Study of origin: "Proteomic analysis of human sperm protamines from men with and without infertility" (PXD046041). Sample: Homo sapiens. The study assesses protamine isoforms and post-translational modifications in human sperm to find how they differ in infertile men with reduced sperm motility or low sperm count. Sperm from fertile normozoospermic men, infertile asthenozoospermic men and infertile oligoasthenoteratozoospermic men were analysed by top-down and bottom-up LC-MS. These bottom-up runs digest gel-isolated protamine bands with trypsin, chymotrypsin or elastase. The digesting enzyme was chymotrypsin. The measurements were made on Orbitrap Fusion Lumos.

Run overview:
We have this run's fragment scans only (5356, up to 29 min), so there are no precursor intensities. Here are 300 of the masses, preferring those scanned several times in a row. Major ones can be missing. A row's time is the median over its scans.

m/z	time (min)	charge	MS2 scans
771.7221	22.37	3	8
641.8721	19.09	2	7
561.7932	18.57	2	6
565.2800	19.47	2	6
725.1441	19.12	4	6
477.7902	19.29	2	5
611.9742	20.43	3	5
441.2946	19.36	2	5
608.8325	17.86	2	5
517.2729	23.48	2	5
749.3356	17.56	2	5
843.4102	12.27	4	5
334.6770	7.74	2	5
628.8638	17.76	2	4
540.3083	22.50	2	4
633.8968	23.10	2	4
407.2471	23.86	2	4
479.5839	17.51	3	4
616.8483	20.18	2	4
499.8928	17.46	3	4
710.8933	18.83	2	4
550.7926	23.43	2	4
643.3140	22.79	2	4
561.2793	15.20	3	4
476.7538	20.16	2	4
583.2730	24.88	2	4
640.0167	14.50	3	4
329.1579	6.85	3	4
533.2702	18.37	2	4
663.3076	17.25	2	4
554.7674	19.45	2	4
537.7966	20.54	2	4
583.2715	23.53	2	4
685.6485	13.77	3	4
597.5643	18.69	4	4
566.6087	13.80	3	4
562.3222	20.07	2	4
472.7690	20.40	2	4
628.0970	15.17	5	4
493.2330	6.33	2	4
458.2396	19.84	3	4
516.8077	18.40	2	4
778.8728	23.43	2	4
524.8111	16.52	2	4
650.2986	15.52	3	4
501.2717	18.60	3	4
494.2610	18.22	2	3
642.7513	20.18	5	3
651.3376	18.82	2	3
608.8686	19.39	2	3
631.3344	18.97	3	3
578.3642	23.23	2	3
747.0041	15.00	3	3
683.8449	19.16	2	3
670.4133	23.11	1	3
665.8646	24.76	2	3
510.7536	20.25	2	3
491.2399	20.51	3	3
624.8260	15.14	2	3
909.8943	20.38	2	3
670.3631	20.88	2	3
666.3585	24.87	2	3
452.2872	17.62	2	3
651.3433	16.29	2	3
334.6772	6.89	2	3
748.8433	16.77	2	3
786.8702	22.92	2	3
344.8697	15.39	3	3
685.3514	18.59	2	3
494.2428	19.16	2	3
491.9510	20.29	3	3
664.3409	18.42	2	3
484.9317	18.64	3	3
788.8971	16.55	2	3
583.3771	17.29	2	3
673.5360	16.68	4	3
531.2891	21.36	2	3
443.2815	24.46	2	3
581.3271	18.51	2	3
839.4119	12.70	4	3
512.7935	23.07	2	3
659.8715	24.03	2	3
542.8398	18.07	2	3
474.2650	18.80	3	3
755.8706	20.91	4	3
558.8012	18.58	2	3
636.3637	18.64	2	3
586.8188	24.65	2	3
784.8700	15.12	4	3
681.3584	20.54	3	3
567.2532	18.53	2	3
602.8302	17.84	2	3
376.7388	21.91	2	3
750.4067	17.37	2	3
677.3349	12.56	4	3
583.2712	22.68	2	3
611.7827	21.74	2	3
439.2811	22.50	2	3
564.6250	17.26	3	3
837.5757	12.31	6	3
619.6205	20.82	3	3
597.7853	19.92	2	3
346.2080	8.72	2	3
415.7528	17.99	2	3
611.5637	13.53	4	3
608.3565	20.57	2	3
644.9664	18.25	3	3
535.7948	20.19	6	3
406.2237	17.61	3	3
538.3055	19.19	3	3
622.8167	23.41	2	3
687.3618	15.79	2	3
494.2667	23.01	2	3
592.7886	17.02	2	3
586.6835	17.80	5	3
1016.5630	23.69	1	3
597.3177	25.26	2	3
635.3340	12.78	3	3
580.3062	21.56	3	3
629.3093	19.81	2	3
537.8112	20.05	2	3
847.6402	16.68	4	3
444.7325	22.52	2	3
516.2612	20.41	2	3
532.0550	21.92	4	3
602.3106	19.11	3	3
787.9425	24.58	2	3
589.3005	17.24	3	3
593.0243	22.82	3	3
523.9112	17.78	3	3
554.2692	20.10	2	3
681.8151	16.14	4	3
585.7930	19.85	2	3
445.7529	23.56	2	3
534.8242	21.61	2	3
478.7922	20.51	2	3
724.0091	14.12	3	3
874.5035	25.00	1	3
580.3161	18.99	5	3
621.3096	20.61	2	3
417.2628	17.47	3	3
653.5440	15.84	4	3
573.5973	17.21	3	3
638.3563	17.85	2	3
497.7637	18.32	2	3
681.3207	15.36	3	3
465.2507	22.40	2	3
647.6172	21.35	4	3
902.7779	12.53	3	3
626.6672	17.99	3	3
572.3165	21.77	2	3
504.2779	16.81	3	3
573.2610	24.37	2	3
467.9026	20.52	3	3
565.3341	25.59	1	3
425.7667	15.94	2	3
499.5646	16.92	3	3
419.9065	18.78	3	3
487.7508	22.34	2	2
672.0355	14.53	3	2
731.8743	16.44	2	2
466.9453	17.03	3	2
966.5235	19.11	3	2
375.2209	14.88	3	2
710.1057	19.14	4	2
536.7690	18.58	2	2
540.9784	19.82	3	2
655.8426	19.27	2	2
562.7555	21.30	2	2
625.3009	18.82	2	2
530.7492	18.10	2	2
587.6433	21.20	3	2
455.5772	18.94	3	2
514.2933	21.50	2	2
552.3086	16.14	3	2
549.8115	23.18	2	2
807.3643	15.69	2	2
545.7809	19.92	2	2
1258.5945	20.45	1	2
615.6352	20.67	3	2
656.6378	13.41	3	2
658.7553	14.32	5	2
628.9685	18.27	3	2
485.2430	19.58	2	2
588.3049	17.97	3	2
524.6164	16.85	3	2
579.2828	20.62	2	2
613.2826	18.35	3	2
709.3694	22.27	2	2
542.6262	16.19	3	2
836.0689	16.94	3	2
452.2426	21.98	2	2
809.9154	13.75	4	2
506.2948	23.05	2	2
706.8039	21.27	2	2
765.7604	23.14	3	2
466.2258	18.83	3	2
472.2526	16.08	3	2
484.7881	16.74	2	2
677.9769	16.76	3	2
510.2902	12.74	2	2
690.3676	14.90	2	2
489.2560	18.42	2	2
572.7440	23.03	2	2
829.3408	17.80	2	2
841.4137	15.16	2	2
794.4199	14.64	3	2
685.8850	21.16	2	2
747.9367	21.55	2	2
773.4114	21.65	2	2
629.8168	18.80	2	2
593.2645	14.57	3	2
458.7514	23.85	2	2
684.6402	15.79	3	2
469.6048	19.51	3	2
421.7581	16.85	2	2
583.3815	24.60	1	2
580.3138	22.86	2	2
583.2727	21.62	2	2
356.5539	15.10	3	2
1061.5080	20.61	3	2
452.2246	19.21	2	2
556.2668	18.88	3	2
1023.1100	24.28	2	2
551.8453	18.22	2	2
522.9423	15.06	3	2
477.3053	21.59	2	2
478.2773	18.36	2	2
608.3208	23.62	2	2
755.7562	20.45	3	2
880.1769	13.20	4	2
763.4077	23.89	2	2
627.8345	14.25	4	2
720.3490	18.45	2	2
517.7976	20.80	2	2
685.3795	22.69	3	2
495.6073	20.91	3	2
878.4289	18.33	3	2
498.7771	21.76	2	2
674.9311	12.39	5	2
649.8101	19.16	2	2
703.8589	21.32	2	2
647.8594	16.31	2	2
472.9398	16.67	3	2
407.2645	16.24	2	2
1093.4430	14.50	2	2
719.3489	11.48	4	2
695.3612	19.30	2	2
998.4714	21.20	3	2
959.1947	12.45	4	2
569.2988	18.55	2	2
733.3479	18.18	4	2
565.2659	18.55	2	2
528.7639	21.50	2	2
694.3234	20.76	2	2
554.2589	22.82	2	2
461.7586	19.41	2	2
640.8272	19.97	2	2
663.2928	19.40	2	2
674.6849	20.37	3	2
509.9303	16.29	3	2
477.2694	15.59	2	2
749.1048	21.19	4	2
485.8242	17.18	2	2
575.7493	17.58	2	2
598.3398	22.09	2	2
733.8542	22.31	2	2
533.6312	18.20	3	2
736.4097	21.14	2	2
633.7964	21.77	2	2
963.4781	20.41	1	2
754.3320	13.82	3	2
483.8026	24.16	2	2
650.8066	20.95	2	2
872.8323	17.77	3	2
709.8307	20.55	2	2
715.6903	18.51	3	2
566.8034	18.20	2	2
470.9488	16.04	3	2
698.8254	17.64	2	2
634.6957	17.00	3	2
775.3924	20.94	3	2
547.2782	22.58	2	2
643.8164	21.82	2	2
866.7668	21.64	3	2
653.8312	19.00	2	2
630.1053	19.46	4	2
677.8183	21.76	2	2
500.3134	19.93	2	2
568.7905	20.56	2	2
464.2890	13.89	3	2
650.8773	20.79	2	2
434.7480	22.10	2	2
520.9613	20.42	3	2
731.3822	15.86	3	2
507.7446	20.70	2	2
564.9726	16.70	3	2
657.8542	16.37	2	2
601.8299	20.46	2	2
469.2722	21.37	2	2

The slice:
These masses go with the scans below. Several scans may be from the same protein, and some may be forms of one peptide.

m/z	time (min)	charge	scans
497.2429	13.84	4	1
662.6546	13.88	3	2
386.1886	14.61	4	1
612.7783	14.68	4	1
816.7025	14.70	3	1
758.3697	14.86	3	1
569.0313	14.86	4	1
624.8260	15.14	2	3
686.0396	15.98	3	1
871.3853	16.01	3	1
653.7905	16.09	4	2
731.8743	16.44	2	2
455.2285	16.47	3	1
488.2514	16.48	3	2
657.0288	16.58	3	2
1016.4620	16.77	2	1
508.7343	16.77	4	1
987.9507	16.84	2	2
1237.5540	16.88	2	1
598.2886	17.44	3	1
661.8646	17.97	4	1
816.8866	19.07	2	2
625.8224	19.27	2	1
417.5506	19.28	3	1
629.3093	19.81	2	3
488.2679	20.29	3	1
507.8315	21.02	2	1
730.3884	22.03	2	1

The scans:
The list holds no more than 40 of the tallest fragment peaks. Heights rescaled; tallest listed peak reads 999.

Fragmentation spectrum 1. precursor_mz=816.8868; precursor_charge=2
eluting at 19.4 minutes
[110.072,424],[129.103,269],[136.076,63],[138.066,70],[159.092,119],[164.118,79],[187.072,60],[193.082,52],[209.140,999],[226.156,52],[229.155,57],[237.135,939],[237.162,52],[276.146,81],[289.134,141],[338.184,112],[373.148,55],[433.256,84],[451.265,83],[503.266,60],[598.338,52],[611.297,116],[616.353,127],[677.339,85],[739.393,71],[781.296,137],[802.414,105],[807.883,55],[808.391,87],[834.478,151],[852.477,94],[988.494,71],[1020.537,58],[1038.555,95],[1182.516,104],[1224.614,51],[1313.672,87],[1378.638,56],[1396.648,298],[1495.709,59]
Peptide call: HVTIC(+57.02)KIWGEESSS
How sure: 99%
From: Protein FAM209B (FAM209B, Q5JX69)
Assignments:
110.07,H immonium
159.09,W immonium
187.07,internal-GE
193.08,y2
209.14,a2
237.14,b2
289.13,internal-C(+57.02)K
338.18,b3
373.15,internal-WGE
433.26,b4-H2O
451.27,b4
503.27,internal-TIC(+57.02)K
611.30,b5
677.34,b11++
739.39,b6
781.30,y7
807.88,precursor-H2O++
808.39,precursor-H2O++ isotope
834.48,b7-H2O
852.48,b7
1020.54,b8-H2O
1038.56,b8
1182.52,y10
1224.61,b10
1378.64,y12-H2O
1396.65,y12
1495.71,y13

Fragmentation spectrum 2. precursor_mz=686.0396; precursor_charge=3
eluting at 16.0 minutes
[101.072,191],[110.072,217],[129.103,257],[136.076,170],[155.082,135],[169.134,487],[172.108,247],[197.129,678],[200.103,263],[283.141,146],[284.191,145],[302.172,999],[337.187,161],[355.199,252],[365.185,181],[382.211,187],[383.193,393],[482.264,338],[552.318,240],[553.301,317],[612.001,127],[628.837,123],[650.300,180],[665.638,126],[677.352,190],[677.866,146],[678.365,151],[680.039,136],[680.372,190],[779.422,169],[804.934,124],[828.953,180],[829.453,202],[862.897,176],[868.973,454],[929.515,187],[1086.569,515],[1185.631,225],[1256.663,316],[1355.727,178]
Peptide call: QATVVAVGSGSKGKGGEIQPVS
How sure: 60%
From: 10 kDa heat shock protein, mitochondrial (HSPE1, P61604), if the peptide is right
Assignments:
101.07,a1
169.13,internal-PV-CO
172.11,a2
197.13,internal-PV
200.10,b2
283.14,b3-H2O
302.17,y3
382.21,b4-H2O
383.19,b4-NH3
482.26,b5-NH3
552.32,b6-H2O
553.30,b6-NH3
680.04,precursor-H2O+++
680.37,precursor-NH3+++
779.42,y17++
804.93,b18-H2O++
828.95,y18++
829.45,y18++ isotope
868.97,b19-H2O++

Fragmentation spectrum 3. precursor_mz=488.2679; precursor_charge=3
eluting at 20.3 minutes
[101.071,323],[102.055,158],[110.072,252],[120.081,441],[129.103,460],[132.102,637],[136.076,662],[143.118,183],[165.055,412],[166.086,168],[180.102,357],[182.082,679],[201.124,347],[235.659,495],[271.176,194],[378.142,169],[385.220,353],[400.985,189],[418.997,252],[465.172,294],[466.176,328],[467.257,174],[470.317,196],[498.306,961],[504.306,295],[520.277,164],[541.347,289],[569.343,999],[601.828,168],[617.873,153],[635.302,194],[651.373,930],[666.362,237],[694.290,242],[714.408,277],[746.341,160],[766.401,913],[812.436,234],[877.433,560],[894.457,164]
Peptide call: VREIAQDFK(+28.03)TDL
How sure: 85%
From: Histone H3.3 (H3-3A, P84243) (or a close relative)
Assignments:
101.07,Q immonium
102.06,E immonium
120.08,F immonium
132.10,y1
385.22,b3
498.31,b4
504.31,y4
520.28,internal-DFK(+28.03)T
541.35,a5
569.34,b5
651.37,y5
766.40,y6
812.44,b7
877.43,y7-NH3
894.46,y7

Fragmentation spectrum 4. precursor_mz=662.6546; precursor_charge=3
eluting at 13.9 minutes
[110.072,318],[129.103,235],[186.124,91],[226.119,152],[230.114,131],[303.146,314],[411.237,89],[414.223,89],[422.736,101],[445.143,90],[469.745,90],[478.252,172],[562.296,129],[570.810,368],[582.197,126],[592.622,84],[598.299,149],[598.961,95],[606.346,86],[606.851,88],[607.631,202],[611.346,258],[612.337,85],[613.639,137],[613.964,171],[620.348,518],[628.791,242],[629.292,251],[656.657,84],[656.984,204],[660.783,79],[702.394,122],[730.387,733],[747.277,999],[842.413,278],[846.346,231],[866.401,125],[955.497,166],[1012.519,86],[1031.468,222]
Peptide call: no reliable match

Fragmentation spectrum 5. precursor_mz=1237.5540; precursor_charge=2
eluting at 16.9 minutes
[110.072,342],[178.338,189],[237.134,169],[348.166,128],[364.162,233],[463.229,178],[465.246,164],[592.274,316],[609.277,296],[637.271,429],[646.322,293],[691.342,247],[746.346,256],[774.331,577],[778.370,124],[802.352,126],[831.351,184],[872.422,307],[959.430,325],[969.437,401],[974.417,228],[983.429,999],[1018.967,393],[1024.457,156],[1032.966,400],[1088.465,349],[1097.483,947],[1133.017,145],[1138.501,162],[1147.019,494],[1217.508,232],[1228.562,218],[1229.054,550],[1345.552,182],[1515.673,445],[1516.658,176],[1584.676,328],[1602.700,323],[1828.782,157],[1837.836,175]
Peptide call: GQEQGHHGQEEQGLSPEHVEVY
How sure: 99%
From: Protamine-2 (PRM2, P04554)
Assignments:
110.07,H immonium
237.13,internal-HV
364.16,internal-PEH
463.23,internal-PEHV
465.25,internal-HVEV
592.27,internal-PEHVE
609.28,a6
637.27,b6
646.32,y5
691.34,internal-PEHVEV
774.33,b7
831.35,b8
872.42,y7
974.42,b18-H2O++
983.43,b18++
1024.46,b19-NH3++
1032.97,b19++
1088.47,b10
1097.48,b20++
1138.50,b21-NH3++
1147.02,b21++
1217.51,b11
1228.56,precursor-H2O++
1229.05,precursor-NH3++
1345.55,b12
1515.67,b14
1584.68,b15-H2O
1602.70,b15
1828.78,b17
1837.84,y16

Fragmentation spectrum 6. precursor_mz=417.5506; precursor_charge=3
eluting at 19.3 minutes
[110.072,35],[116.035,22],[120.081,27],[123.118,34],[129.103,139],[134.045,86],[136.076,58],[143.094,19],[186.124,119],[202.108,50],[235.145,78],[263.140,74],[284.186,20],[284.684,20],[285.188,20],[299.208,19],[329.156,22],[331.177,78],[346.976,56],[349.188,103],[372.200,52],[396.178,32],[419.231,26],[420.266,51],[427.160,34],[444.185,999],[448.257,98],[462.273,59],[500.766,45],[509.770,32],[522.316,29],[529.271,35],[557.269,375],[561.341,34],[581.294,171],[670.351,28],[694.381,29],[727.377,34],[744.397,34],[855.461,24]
Peptide call: RDGDILGKYVD
How sure: 99%
From: 10 kDa heat shock protein, mitochondrial (HSPE1, P61604)
Assignments:
116.04,y1-H2O
134.05,y1
136.08,Y immonium
186.12,internal-GK
235.15,internal-YV-CO
263.14,internal-YV
299.21,internal-LGK
329.16,b3
349.19,internal-GKY
396.18,y3
419.23,b8-H2O++
427.16,b4-NH3
444.19,b4
448.26,internal-GKYV
462.27,internal-LGKY
500.77,b9-H2O++
509.77,b9++
529.27,a5
557.27,b5
581.29,y5
670.35,b6
694.38,y6
727.38,b7
855.46,b8

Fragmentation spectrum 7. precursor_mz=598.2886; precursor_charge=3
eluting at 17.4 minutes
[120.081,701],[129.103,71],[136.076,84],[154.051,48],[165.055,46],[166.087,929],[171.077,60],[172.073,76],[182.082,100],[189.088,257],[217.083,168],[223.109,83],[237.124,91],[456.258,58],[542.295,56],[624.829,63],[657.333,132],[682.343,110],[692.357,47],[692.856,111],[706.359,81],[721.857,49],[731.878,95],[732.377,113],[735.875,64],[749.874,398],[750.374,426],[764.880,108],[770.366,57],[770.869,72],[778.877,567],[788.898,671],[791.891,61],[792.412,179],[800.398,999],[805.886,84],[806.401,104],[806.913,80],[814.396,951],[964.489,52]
Peptide call: SENVDRGAGSIREAGGAF
How sure: 98%
From: ATPase inhibitor, mitochondrial (ATP5IF1, Q9UII2)
Assignments:
120.08,F immonium
166.09,y1
189.09,a2
217.08,b2
237.12,y2
624.83,y13++
682.34,y14++
721.86,b14++
731.88,y15++
732.38,y15++ isotope
750.37,b15++
770.37,b16-NH3++
770.87,b16-NH3++ isotope
778.88,b16++
788.90,y16++
805.89,b17-NH3++
814.40,b17++
964.49,y10

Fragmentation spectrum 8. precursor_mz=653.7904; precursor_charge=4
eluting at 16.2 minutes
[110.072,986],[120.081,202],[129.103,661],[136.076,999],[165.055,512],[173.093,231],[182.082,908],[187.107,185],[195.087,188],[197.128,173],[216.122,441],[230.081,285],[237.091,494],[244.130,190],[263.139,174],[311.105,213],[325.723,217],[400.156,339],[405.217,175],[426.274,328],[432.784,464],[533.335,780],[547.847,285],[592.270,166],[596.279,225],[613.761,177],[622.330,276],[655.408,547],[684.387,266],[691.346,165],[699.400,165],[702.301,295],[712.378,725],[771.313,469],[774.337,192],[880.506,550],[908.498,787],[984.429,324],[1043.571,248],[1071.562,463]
Peptide call: HGQEQGHHGQ(+0.98)EEQGLSPEHVEVY
How sure: 25%
Close rivals: HGQEQGHHGQEEQ(+0.98)GLSPEHVEVY, probability 15%; HGQEQ(+0.98)GHHGQEEQGLSPEHVEVY, probability 10%; HGQ(+0.98)EQGHHGQEEQGLSPEHVEVY, probability 10%
From: Protamine-2 (PRM2, P04554), if the peptide is right
Assignments, taking the likeliest candidate:
110.07,H immonium
136.08,Y immonium
182.08,y1
195.09,b2
263.14,y2-H2O
592.27,internal-PEHVE
613.76,b11++
691.35,internal-PEHVEV
774.34,b7

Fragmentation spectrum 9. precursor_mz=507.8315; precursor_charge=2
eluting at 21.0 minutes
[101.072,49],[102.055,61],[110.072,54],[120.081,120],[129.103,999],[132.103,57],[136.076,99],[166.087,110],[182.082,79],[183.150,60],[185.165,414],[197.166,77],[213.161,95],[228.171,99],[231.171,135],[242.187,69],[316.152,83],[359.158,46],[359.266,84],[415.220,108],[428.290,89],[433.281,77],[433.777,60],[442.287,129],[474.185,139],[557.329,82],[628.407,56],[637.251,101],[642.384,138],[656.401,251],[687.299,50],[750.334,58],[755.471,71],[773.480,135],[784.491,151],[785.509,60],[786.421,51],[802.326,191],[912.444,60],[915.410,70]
Peptide call: KITDVVKVL
How sure: 99%
From: Kallikrein-2 (KLK2, P20151)
Assignments:
132.10,y1
213.16,y2-H2O
231.17,y2
242.19,b2
316.15,internal-TDV
359.27,y3
415.22,internal-TDVV
433.28,b8-H2O++
433.78,b8-NH3++
442.29,b8++
557.33,b5
628.41,a6
656.40,b6
755.47,y7-H2O
773.48,y7
784.49,b7

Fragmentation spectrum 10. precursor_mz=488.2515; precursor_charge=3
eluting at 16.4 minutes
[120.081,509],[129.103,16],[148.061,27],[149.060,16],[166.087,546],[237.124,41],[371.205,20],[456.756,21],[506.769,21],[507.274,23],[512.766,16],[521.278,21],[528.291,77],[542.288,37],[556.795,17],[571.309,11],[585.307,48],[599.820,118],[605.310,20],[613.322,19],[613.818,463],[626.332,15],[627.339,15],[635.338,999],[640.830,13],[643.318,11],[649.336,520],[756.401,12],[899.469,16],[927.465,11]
Compared with scan 7, this peptide measures about 330.11 Da lighter. Shared peaks include that scan's y1 and y2. Moved by the same mass, divided by the ion's charge: that scan's b14++ to 556.80 (b11++ here), b15++ to 585.31 (b12++ here), b16++ to 613.82 (b13++ here), b17++ to 649.34 (b14++ here).
Peptide call: VDRGAGSIREAGGAF
How sure: 99%
From: ATPase inhibitor, mitochondrial (ATP5IF1, Q9UII2)
Assignments:
120.08,F immonium
166.09,y1
237.12,y2
371.21,b3
456.76,b9++
512.77,b10-NH3++
521.28,b10++
556.80,b11++
585.31,b12++
605.31,b13-NH3++
613.82,b13++
643.32,b7
649.34,b14++
756.40,b8

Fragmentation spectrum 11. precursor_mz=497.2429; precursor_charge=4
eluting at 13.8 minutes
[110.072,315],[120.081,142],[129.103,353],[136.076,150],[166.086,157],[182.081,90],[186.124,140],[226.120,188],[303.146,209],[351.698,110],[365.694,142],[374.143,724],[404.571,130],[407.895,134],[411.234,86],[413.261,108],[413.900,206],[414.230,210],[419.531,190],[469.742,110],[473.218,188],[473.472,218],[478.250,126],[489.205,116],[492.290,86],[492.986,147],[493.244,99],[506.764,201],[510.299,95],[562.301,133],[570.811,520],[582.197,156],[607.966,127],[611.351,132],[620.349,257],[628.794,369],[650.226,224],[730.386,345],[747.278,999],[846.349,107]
Peptide call: no peptide assigned

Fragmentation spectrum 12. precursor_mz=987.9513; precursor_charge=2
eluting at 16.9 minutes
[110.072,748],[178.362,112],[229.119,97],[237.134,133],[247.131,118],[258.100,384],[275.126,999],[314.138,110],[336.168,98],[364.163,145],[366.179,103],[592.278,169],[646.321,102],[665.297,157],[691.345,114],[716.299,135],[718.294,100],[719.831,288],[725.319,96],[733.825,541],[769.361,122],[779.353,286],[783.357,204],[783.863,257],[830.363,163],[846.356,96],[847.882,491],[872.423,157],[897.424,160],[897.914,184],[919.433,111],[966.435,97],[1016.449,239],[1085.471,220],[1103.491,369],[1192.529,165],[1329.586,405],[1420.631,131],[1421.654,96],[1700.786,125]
Relative to scan 5, the neutral mass is about 499.21 Da lighter. The peaks in common include scan 5's y5 and y7. Moved by the same mass: scan 5's b7 to 275.13 (b2 here), b11 to 718.29 (b6 here), b12 to 846.36 (b7 here), b14 to 1016.45 (b9 here), b15 to 1103.49 (b10 here).
Peptide call: HHGQEEQGLSPEHVEVY
How sure: 99%
From: Protamine-2 (PRM2, P04554)
Assignments:
110.07,H immonium
229.12,internal-VE
237.13,internal-HV
247.13,a2
275.13,b2
314.14,b3-H2O
364.16,internal-PEH
366.18,internal-EHV
592.28,internal-PEHVE
646.32,y5
665.30,b12++
691.35,internal-PEHVEV
718.29,b6
725.32,b13-NH3++
733.83,b13++
783.36,b14++
783.86,b14++ isotope
846.36,b7
847.88,b15++
872.42,y7
897.42,b16++
919.43,y16++
1016.45,b9
1085.47,b10-H2O
1103.49,b10
1329.59,b12
1700.79,y15

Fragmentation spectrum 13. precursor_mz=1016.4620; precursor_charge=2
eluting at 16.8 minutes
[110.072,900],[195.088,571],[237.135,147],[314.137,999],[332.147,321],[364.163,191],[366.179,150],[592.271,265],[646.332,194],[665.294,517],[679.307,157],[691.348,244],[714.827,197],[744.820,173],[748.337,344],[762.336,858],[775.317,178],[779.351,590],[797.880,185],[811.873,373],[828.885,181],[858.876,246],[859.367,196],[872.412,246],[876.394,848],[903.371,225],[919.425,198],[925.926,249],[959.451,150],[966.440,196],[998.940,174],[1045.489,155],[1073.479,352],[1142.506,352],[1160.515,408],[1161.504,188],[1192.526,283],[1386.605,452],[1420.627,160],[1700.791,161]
Relative to scan 12, this peptide measures about 57.02 Da heavier. Recurring here: scan 12's y7, y15 and y16++. Moved by the same mass: scan 12's b2 to 332.15 (b3 here), b6 to 775.32 (b7 here), b7 to 903.37 (b8 here), b9 to 1073.48 (b10 here), b10 to 1160.52 (b11 here).
Peptide call: GHHGQEEQGLSPEHVEVY
How sure: 99%
From: Protamine-2 (PRM2, P04554)
Assignments:
110.07,H immonium
195.09,b2
237.14,internal-HV
314.14,b3-H2O
332.15,b3
364.16,internal-PEH
366.18,internal-EHV
592.27,internal-PEHVE
691.35,internal-PEHVEV
762.34,b14++
775.32,b7
811.87,b15++
872.41,y7
876.39,b16++
903.37,b8
919.43,y16++
925.93,b17++
959.45,y8
1045.49,a10
1073.48,b10
1142.51,b11-H2O
1160.52,b11
1386.61,b13
1700.79,y15

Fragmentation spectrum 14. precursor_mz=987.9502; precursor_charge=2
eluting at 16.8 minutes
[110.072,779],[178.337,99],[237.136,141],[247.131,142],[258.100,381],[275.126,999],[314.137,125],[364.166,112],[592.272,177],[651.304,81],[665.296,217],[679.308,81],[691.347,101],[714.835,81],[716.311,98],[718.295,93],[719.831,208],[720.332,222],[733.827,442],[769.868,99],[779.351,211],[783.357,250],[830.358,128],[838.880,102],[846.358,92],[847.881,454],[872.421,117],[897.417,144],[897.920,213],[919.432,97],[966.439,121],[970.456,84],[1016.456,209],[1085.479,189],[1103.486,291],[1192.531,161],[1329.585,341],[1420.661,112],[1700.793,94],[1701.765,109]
The same precursor as scan 12 and at about the same time. Shared peaks include that scan's b12++, b13++, b14++, b15++, b16++, y7, y15 and y16++.
Peptide call: HHGQEEQGLSPEHVEVY
How sure: 99%
From: Protamine-2 (PRM2, P04554)
Assignments:
110.07,H immonium
237.14,internal-HV
247.13,a2
275.13,b2
314.14,b3-H2O
364.17,internal-PEH
592.27,b11-NH3++
665.30,b12++
691.35,internal-PEHVEV
718.30,b6
733.83,b13++
783.36,b14++
838.88,b15-H2O++
846.36,b7
847.88,b15++
872.42,y7
897.42,b16++
897.92,b16++ isotope
919.43,y16++
1016.46,b9
1085.48,b10-H2O
1103.49,b10
1329.59,b12
1700.79,y15

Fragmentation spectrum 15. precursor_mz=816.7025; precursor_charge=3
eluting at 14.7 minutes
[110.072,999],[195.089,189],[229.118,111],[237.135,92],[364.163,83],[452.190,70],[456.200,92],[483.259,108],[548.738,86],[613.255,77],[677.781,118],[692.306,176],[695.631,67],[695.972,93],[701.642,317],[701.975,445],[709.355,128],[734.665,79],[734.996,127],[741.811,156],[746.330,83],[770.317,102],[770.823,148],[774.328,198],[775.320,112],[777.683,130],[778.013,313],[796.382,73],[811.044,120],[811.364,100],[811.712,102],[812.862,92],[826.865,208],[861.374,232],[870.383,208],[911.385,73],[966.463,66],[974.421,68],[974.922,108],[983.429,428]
Peptide call: HGQEQGHHGQEEQGLSPEHVEV
How sure: 99%
From: Protamine-2 (PRM2, P04554)
Assignments:
110.07,H immonium
195.09,b2
229.12,y2-H2O
237.14,internal-HV
364.16,internal-PEH
452.19,b4
456.20,b8++
483.26,y4
548.74,b10++
613.26,b11++
677.78,b12++
709.36,y6
741.81,b13++
746.33,a7
770.32,b14++
770.82,b14++ isotope
774.33,b7
796.38,y7
826.87,b15++
861.37,b16-H2O++
870.38,b16++
911.39,b8
974.42,b18-H2O++
974.92,b18-NH3++
983.43,b18++

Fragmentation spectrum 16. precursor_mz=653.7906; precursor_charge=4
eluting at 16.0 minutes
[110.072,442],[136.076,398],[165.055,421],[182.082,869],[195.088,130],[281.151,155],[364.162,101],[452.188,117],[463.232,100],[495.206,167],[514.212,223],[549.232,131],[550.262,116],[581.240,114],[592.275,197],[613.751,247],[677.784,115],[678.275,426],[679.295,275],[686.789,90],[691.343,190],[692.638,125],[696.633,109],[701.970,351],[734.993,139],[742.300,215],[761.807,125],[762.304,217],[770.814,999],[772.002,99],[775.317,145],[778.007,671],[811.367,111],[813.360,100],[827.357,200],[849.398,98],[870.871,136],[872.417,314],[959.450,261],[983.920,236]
Relative to scan 13, this peptide measures about 580.22 Da heavier. Shared peaks include that scan's y7 and y8. Moved by the same mass: that scan's b2 to 775.32 (b7 here).
Peptide call: HGQEQ(+0.98)GHHGQEEQGLSPEHVEVY
How sure: 80%
Close rivals: HGQ(+0.98)EQGHHGQEEQGLSPEHVEVY, probability 15%
Same sequence; the site is what is uncertain.
From: Protamine-2 (PRM2, P04554)
Assignments, taking the likeliest candidate:
110.07,H immonium
136.08,Y immonium
182.08,y1
195.09,b2
281.15,y2
364.16,internal-PEH
452.19,b4
463.23,internal-PEHV
495.21,b13+++
514.21,b14+++
549.23,b10++
592.28,internal-PEHVE
613.75,b11++
678.28,b12++
691.34,internal-PEHVEV
701.97,b19+++
734.99,b20+++
742.30,b13++
761.81,b14-H2O++
762.30,b14-NH3++
770.81,b14++
775.32,b7
778.01,b21+++
827.36,b15++
870.87,b16++
872.42,y7
959.45,y8
983.92,b18++

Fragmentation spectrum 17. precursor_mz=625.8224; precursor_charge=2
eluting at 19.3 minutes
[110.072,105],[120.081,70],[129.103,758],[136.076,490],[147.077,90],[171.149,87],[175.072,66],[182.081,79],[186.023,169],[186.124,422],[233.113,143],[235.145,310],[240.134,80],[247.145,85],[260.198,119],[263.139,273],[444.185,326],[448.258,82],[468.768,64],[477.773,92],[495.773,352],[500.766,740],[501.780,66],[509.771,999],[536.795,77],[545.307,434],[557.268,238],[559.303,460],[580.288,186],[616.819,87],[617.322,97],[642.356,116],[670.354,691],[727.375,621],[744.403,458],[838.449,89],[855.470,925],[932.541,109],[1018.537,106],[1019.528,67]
Same neutral mass as scan 6, in a different charge state and at about the same time. Recurring here: that scan's b4, b5, b6, b7, b8 and b9++.
Peptide call: RDGDILGKYVD
How sure: 99%
From: 10 kDa heat shock protein, mitochondrial (HSPE1, P61604)
Assignments:
136.08,Y immonium
186.12,internal-GK
233.11,y2
235.15,internal-YV-CO
263.14,internal-YV
444.19,b4
448.26,internal-GKYV
500.77,b9-H2O++
509.77,b9++
557.27,b5
559.30,b10++
616.82,precursor-H2O++
617.32,precursor-H2O++ isotope
642.36,a6
670.35,b6
727.38,b7
838.45,b8-NH3
855.47,b8
1018.54,b9

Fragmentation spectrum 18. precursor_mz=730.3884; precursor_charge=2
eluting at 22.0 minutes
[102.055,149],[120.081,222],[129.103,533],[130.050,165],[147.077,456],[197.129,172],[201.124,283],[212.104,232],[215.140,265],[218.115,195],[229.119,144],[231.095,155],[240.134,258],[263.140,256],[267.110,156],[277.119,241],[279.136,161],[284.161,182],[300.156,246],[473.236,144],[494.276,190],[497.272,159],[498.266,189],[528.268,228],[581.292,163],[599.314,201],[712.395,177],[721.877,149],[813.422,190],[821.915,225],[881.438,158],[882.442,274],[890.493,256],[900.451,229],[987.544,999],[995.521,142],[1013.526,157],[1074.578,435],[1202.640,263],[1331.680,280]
Peptide call: KEQSPPGLRGFPF
How sure: 99%
From: Protein FAM209B (FAM209B, Q5JX69)
Assignments:
102.06,E immonium
120.08,F immonium
240.13,b2-H2O
263.14,y2
473.24,b4
494.28,y9++
721.88,precursor-NH3++
890.49,y8
987.54,y9
1074.58,y10
1202.64,y11
1331.68,y12

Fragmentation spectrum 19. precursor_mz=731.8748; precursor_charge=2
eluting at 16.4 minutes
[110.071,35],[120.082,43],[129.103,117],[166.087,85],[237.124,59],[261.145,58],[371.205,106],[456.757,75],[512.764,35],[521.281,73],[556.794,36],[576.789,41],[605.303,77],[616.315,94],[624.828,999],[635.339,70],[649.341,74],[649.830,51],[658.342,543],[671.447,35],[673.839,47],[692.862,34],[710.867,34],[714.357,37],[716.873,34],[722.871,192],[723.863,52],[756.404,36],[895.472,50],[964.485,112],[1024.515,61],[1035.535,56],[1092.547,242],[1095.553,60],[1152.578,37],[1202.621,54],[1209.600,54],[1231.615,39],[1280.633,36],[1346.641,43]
The same neutral mass as scan 10, at another charge and at about the same time. Recurring here: that scan's b3, b8, b9++, b10++, b11++, b14++, y1 and y2.
Peptide call: VDRGAGSIREAGGAF
How sure: 99%
From: ATPase inhibitor, mitochondrial (ATP5IF1, Q9UII2)
Assignments:
120.08,F immonium
166.09,y1
237.12,y2
371.21,b3
456.76,b9++
512.76,b10-NH3++
521.28,b10++
556.79,b11++
576.79,b12-NH3++
605.30,b13-NH3++
616.32,y13-NH3++
624.83,y13++
649.34,b14++
673.84,y14-NH3++
722.87,precursor-H2O++
756.40,b8
895.47,b9-NH3
964.49,y10
1024.52,b10-NH3
1035.54,y11
1092.55,y12
1095.55,b11-NH3
1152.58,b12-NH3
1209.60,b13-NH3
1231.62,y13-NH3
1280.63,b14-NH3
1346.64,y14-NH3

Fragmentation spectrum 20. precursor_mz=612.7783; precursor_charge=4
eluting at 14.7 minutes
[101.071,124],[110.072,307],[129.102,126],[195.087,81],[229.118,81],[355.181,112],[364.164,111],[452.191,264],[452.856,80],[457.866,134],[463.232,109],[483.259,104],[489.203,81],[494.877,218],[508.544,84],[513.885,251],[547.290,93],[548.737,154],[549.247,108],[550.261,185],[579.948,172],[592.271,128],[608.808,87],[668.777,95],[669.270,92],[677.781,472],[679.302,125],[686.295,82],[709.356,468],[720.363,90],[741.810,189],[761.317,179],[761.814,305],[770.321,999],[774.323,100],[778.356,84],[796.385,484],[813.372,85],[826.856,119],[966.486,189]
Same neutral mass as scan 15, in a different charge state and at about the same time. Recurring here: that scan's b10++, b12++, b13++, b14++, b15++, y4, y6 and y7.
Peptide call: HGQEQGHHGQEEQGLSPEHVEV
How sure: 90%
From: Protamine-2 (PRM2, P04554)
Assignments:
101.07,Q immonium
110.07,H immonium
195.09,b2
229.12,y2-H2O
355.18,y6++
364.16,internal-PEH
452.19,b4
463.23,internal-PEHV
483.26,y4
494.88,b13+++
513.89,b14+++
548.74,b10++
592.27,internal-PEHVE
668.78,b12-H2O++
669.27,b12-NH3++
677.78,b12++
709.36,y6
741.81,b13++
761.32,b14-H2O++
761.81,b14-NH3++
770.32,b14++
774.32,b7
796.39,y7
826.86,b15++
966.49,y9

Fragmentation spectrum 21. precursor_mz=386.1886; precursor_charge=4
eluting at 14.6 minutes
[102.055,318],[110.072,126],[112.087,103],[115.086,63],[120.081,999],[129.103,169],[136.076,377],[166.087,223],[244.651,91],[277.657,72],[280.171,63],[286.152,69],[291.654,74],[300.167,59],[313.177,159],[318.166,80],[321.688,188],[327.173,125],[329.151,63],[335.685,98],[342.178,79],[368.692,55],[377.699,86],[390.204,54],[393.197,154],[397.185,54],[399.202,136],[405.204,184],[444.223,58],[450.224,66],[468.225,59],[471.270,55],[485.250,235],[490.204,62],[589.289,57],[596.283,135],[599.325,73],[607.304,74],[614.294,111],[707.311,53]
Peptide call: GKREQAEEERYF
How sure: 99%
From: ATPase inhibitor, mitochondrial (ATP5IF1, Q9UII2)
Assignments:
102.06,E immonium
112.09,R-NH3 immonium
120.08,F immonium
136.08,Y immonium
166.09,y1
286.15,internal-RE
291.65,b5-NH3++
300.17,b5++
327.17,b6-NH3++
329.15,y2
335.69,b6++
405.20,b10+++
468.23,y3-NH3
471.27,b4
485.25,y3
596.28,y4-H2O
599.33,b5
607.30,b10++
614.29,y4

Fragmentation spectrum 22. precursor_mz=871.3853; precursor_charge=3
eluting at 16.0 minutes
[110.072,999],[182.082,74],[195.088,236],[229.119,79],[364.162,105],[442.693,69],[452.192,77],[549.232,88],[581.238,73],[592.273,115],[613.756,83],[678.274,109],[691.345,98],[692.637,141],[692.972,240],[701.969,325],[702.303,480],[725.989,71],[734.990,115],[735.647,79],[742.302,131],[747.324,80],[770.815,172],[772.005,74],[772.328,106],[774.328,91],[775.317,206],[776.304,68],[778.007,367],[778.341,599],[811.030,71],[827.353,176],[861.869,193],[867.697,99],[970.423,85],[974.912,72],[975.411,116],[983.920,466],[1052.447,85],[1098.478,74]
Peptide call: HGQEQ(+0.98)GHHGQEEQGLSPEHVEVY
How sure: 75%
Close rivals: HGQEQGHHGQ(+0.98)EEQGLSPEHVEVY, probability 10%; HGQ(+0.98)EQGHHGQEEQGLSPEHVEVY, probability 10%
Same sequence; the site is what is uncertain.
From: Protamine-2 (PRM2, P04554)
Assignments, taking the likeliest candidate:
110.07,H immonium
182.08,y1
195.09,b2
229.12,internal-VE
364.16,internal-PEH
452.19,b4
549.23,b10++
581.24,b5
592.27,internal-PEHVE
613.76,b11++
678.27,b12++
691.35,internal-PEHVEV
742.30,b13++
747.32,a7
770.82,b14++
775.32,b7
827.35,b15++
861.87,b16-H2O++
974.91,b18-H2O++
975.41,b18-NH3++
983.92,b18++
1052.45,b19++

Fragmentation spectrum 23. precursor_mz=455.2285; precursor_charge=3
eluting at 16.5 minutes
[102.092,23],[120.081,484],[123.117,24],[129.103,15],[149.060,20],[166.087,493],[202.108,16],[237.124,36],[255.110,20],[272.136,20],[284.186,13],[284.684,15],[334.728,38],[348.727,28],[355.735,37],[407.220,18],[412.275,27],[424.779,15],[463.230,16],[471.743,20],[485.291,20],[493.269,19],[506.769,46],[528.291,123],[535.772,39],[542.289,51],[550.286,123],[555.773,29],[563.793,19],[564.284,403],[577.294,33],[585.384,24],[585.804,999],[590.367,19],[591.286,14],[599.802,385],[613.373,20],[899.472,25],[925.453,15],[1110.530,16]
Against scan 10, the neutral mass is about 99.07 Da lighter. The peaks in common include that scan's y1 and y2. Moved by the same mass, divided by the ion's charge: scan 10's b3 to 272.14 (b2 here), b9++ to 407.22 (b8++ here), b10++ to 471.74 (b9++ here), b12++ to 535.77 (b11++ here), b13++ to 564.28 (b12++ here).
Peptide call: DRGAGSIREAGGAF
How sure: 90%
From: ATPase inhibitor, mitochondrial (ATP5IF1, Q9UII2)
Assignments:
120.08,F immonium
166.09,y1
237.12,y2
255.11,b2-NH3
272.14,b2
407.22,b8++
463.23,b9-NH3++
471.74,b9++
535.77,b11++
555.77,b12-NH3++
564.28,b12++
591.29,b13-NH3++
599.80,b13++
925.45,b9-NH3
1110.53,b12-NH3

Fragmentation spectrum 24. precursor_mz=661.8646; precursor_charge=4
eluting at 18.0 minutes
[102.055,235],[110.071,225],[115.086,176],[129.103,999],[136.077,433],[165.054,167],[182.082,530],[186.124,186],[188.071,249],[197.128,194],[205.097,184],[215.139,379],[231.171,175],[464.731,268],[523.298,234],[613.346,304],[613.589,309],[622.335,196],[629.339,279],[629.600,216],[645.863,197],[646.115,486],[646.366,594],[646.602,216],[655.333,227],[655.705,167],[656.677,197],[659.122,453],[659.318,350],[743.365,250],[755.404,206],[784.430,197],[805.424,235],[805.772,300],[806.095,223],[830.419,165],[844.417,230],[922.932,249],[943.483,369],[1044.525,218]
Peptide call: VERSAAETVTKGGIM(+15.99)LPEKSQGKVL
How sure: 90%
From: 10 kDa heat shock protein, mitochondrial (HSPE1, P61604)
Assignments:
102.06,E immonium
231.17,y2
629.34,b18+++
645.86,precursor-CH4SO++++
646.12,precursor-CH4SO++++ isotope
646.37,precursor-CH4SO++++ 2nd isotope
743.37,b7
805.42,b23+++
844.42,b8
943.48,b9
1044.53,b10

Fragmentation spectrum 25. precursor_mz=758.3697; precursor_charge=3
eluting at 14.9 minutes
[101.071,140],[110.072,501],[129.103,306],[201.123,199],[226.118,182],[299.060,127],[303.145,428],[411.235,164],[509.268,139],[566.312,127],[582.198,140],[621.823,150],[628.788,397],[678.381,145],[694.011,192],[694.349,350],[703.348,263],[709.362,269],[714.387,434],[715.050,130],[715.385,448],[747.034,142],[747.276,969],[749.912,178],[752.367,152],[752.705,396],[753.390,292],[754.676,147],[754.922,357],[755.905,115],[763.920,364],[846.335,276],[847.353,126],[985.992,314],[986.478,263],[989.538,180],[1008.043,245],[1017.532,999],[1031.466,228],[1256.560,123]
Peptide call: SSLRQKTSEPQ(+0.98)GKVPC(+57.02)GEHF
How sure: 55%
From: Protein FAM209B (FAM209B, Q5JX69), if the peptide is right
Assignments:
101.07,Q immonium
110.07,H immonium
303.15,y2
509.27,b9++
628.79,y11++
752.37,precursor-H2O+++
752.71,precursor-H2O+++ isotope
755.91,b14-NH3++
985.99,b18++
989.54,a9
1017.53,b9
1256.56,y11

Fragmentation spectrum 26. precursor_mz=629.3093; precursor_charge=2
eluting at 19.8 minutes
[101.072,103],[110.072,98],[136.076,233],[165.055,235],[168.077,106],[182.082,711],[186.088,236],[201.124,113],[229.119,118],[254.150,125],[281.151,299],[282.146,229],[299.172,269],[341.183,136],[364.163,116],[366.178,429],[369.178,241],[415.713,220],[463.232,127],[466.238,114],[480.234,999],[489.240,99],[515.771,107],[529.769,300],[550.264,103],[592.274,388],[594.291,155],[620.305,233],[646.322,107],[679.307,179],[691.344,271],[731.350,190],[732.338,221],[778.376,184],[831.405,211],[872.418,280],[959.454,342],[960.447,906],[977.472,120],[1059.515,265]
Compared with scan 14, the neutral mass is about 717.28 Da lighter. Recurring here: that scan's y7. Shifted by that mass, divided by the ion's charge: that scan's b9 to 299.17 (b3 here), b15++ to 489.24 (b9++ here).
Peptide call: QGLSPEHVEVY
How sure: 99%
From: Protamine-2 (PRM2, P04554)
Assignments:
101.07,a1
110.07,H immonium
136.08,Y immonium
168.08,b2-H2O
182.08,y1
186.09,b2
201.12,internal-LS
229.12,internal-VE
281.15,y2
282.15,b3-NH3
299.17,b3
364.16,internal-PEH
366.18,b7-H2O++
369.18,b4-NH3
415.71,b8-H2O++
463.23,internal-PEHV
489.24,b9++
529.77,b10-H2O++
592.27,internal-PEHVE
594.29,b6-H2O
620.31,precursor-H2O++
646.32,y5
691.34,internal-PEHVEV
731.35,b7-H2O
732.34,b7-NH3
831.41,b8-NH3
872.42,y7
959.45,y8
960.45,b9-NH3
977.47,b9
1059.52,b10-NH3

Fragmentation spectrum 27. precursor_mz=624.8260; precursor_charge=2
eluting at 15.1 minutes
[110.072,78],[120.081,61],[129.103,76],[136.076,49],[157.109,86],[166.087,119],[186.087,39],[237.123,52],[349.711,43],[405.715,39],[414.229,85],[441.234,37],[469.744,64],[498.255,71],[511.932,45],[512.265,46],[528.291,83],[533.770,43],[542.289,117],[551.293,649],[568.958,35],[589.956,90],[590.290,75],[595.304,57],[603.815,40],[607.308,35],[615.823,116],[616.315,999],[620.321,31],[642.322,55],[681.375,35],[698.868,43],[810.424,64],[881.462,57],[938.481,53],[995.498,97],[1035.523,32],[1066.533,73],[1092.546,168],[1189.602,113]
Against scan 23, this peptide measures about 115.03 Da lighter. Shared peaks include that scan's y1 and y2. Shifted by that mass, divided by the ion's charge: scan 23's b8++ to 349.71 (b7++ here), b9++ to 414.23 (b8++ here), b13++ to 542.29 (b12++ here).
Peptide call: RGAGSIREAGGAF
How sure: 99%
From: ATPase inhibitor, mitochondrial (ATP5IF1, Q9UII2)
Assignments:
120.08,F immonium
166.09,y1
186.09,internal-GAG
237.12,y2
349.71,b7++
405.72,b8-NH3++
414.23,b8++
441.23,b9-NH3++
469.74,b10-NH3++
498.26,b11-NH3++
533.77,b12-NH3++
542.29,b12++
615.82,precursor-H2O++
616.32,precursor-NH3++
681.38,b7-NH3
810.42,b8-NH3
881.46,b9-NH3
938.48,b10-NH3
995.50,b11-NH3
1035.52,y11
1066.53,b12-NH3
1092.55,y12

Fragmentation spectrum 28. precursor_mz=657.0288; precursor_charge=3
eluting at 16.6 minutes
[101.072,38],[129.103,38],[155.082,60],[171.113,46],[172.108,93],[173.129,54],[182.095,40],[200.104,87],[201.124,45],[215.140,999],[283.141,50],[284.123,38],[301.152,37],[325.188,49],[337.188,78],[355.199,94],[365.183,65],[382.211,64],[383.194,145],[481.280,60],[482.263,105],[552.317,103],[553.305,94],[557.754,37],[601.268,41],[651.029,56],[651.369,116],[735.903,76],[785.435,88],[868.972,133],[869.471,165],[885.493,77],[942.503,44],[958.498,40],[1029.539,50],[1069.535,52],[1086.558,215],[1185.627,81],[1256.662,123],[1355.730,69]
Peptide call: QATVVAVGSGSKGKGGEIQPV
How sure: 90%
From: 10 kDa heat shock protein, mitochondrial (HSPE1, P61604)
Assignments:
101.07,a1
171.11,internal-VA
172.11,a2
173.13,internal-TV-CO
182.10,b2-H2O
200.10,b2
201.12,internal-TV
215.14,y2
283.14,b3-H2O
284.12,b3-NH3
301.15,b3
325.19,y3-H2O
382.21,b4-H2O
383.19,b4-NH3
481.28,b5-H2O
482.26,b5-NH3
552.32,b6-H2O
553.31,b6-NH3
651.03,precursor-H2O+++
651.37,precursor-H2O+++ isotope
735.90,y16++
785.44,y17++
868.97,b19-H2O++
869.47,b19-NH3++
885.49,y19++

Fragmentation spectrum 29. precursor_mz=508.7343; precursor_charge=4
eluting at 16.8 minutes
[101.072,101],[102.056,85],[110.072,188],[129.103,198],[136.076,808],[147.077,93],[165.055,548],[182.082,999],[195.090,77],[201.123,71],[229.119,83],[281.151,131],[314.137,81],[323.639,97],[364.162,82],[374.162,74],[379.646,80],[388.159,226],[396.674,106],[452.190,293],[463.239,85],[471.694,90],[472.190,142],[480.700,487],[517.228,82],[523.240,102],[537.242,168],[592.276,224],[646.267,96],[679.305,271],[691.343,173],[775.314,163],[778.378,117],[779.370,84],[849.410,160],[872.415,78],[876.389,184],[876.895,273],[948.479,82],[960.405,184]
Same neutral mass as scan 13, at another charge and at about the same time. Shared peaks include scan 13's b2, b7, b16++ and y7.
Peptide call: GHHGQEEQGLSPEHVEVY
How sure: 99%
From: Protamine-2 (PRM2, P04554)
Assignments:
101.07,Q immonium
102.06,E immonium
110.07,H immonium
136.08,Y immonium
182.08,y1
195.09,b2
201.12,internal-LS
229.12,internal-VE
281.15,y2
314.14,b3-H2O
323.64,b6++
364.16,internal-PEH
379.65,b7-NH3++
388.16,b7++
452.19,b8++
471.69,b9-H2O++
472.19,b9-NH3++
480.70,b9++
517.23,b5
537.24,b10++
592.28,internal-PEHVE
646.27,b6
691.34,internal-PEHVEV
775.31,b7
872.42,y7
876.39,b16++
876.90,b16++ isotope
960.41,b9

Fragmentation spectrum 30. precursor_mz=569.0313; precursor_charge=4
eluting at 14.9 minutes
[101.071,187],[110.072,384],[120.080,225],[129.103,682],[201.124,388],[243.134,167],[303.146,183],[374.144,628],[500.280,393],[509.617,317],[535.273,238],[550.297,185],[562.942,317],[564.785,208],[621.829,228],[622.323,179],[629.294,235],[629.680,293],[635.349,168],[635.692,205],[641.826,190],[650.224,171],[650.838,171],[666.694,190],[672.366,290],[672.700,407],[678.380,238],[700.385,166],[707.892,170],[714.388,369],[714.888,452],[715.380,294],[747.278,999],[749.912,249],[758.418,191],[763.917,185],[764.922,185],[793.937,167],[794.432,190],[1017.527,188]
Peptide call: unassigned

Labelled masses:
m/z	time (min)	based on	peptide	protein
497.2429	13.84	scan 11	unknown	-
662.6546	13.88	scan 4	unknown	-
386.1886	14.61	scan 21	GKREQAEEERYF	ATP5IF1
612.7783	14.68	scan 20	HGQEQGHHGQEEQGLSPEHVEV	PRM2
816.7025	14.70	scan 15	HGQEQGHHGQEEQGLSPEHVEV	PRM2
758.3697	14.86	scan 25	SSLRQKTSEPQ(+0.98)GKVPC(+57.02)GEHF (uncertain)	FAM209B, if the peptide is right
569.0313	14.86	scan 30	unknown	-
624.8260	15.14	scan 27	RGAGSIREAGGAF	ATP5IF1
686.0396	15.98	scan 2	QATVVAVGSGSKGKGGEIQPVS (uncertain)	HSPE1, if the peptide is right
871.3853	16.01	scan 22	HGQEQ(+0.98)GHHGQEEQGLSPEHVEVY (site uncertain)	PRM2
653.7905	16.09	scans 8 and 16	HGQEQ(+0.98)GHHGQEEQGLSPEHVEVY (site uncertain)	PRM2
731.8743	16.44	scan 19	VDRGAGSIREAGGAF	ATP5IF1
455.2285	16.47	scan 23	DRGAGSIREAGGAF	ATP5IF1
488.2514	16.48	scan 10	VDRGAGSIREAGGAF	ATP5IF1
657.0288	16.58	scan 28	QATVVAVGSGSKGKGGEIQPV	HSPE1
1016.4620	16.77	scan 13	GHHGQEEQGLSPEHVEVY	PRM2
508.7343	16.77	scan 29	GHHGQEEQGLSPEHVEVY	PRM2
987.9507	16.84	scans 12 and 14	HHGQEEQGLSPEHVEVY	PRM2
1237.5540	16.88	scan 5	GQEQGHHGQEEQGLSPEHVEVY	PRM2
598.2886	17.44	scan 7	SENVDRGAGSIREAGGAF	ATP5IF1
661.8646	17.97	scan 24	VERSAAETVTKGGIM(+15.99)LPEKSQGKVL	HSPE1
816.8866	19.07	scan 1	HVTIC(+57.02)KIWGEESSS	FAM209B
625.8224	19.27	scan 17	RDGDILGKYVD	HSPE1
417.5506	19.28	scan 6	RDGDILGKYVD	HSPE1
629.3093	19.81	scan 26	QGLSPEHVEVY	PRM2
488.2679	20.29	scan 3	VREIAQDFK(+28.03)TDL	H3-3A (or a close relative)
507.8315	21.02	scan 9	KITDVVKVL	KLK2
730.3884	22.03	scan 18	KEQSPPGLRGFPF	FAM209B

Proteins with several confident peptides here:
- Scans 1 and 18: 2 peptides of Protein FAM209B (FAM209B, Q5JX69). These scans cover residues 83-95 and 158-171 of its 171 residues. Scan 25 may belong here too.
- Scans 5, 12, 13, 14, 15, 16, 20, 22, 26 and 29: 6 peptides of Protamine-2 (PRM2, P04554). These scans cover residues 22-44 of its 102 residues. Scan 8 may belong here too.
- Scans 6, 17, 24 and 28: 3 peptides of 10 kDa heat shock protein, mitochondrial (HSPE1, P61604). These scans cover residues 18-63 and 92-102 of its 102 residues. Scan 2 may belong here too.
- Scans 7, 10, 19, 21, 23 and 27: 5 peptides of ATPase inhibitor, mitochondrial (ATP5IF1, Q9UII2). These scans cover residues 30-59 of its 106 residues.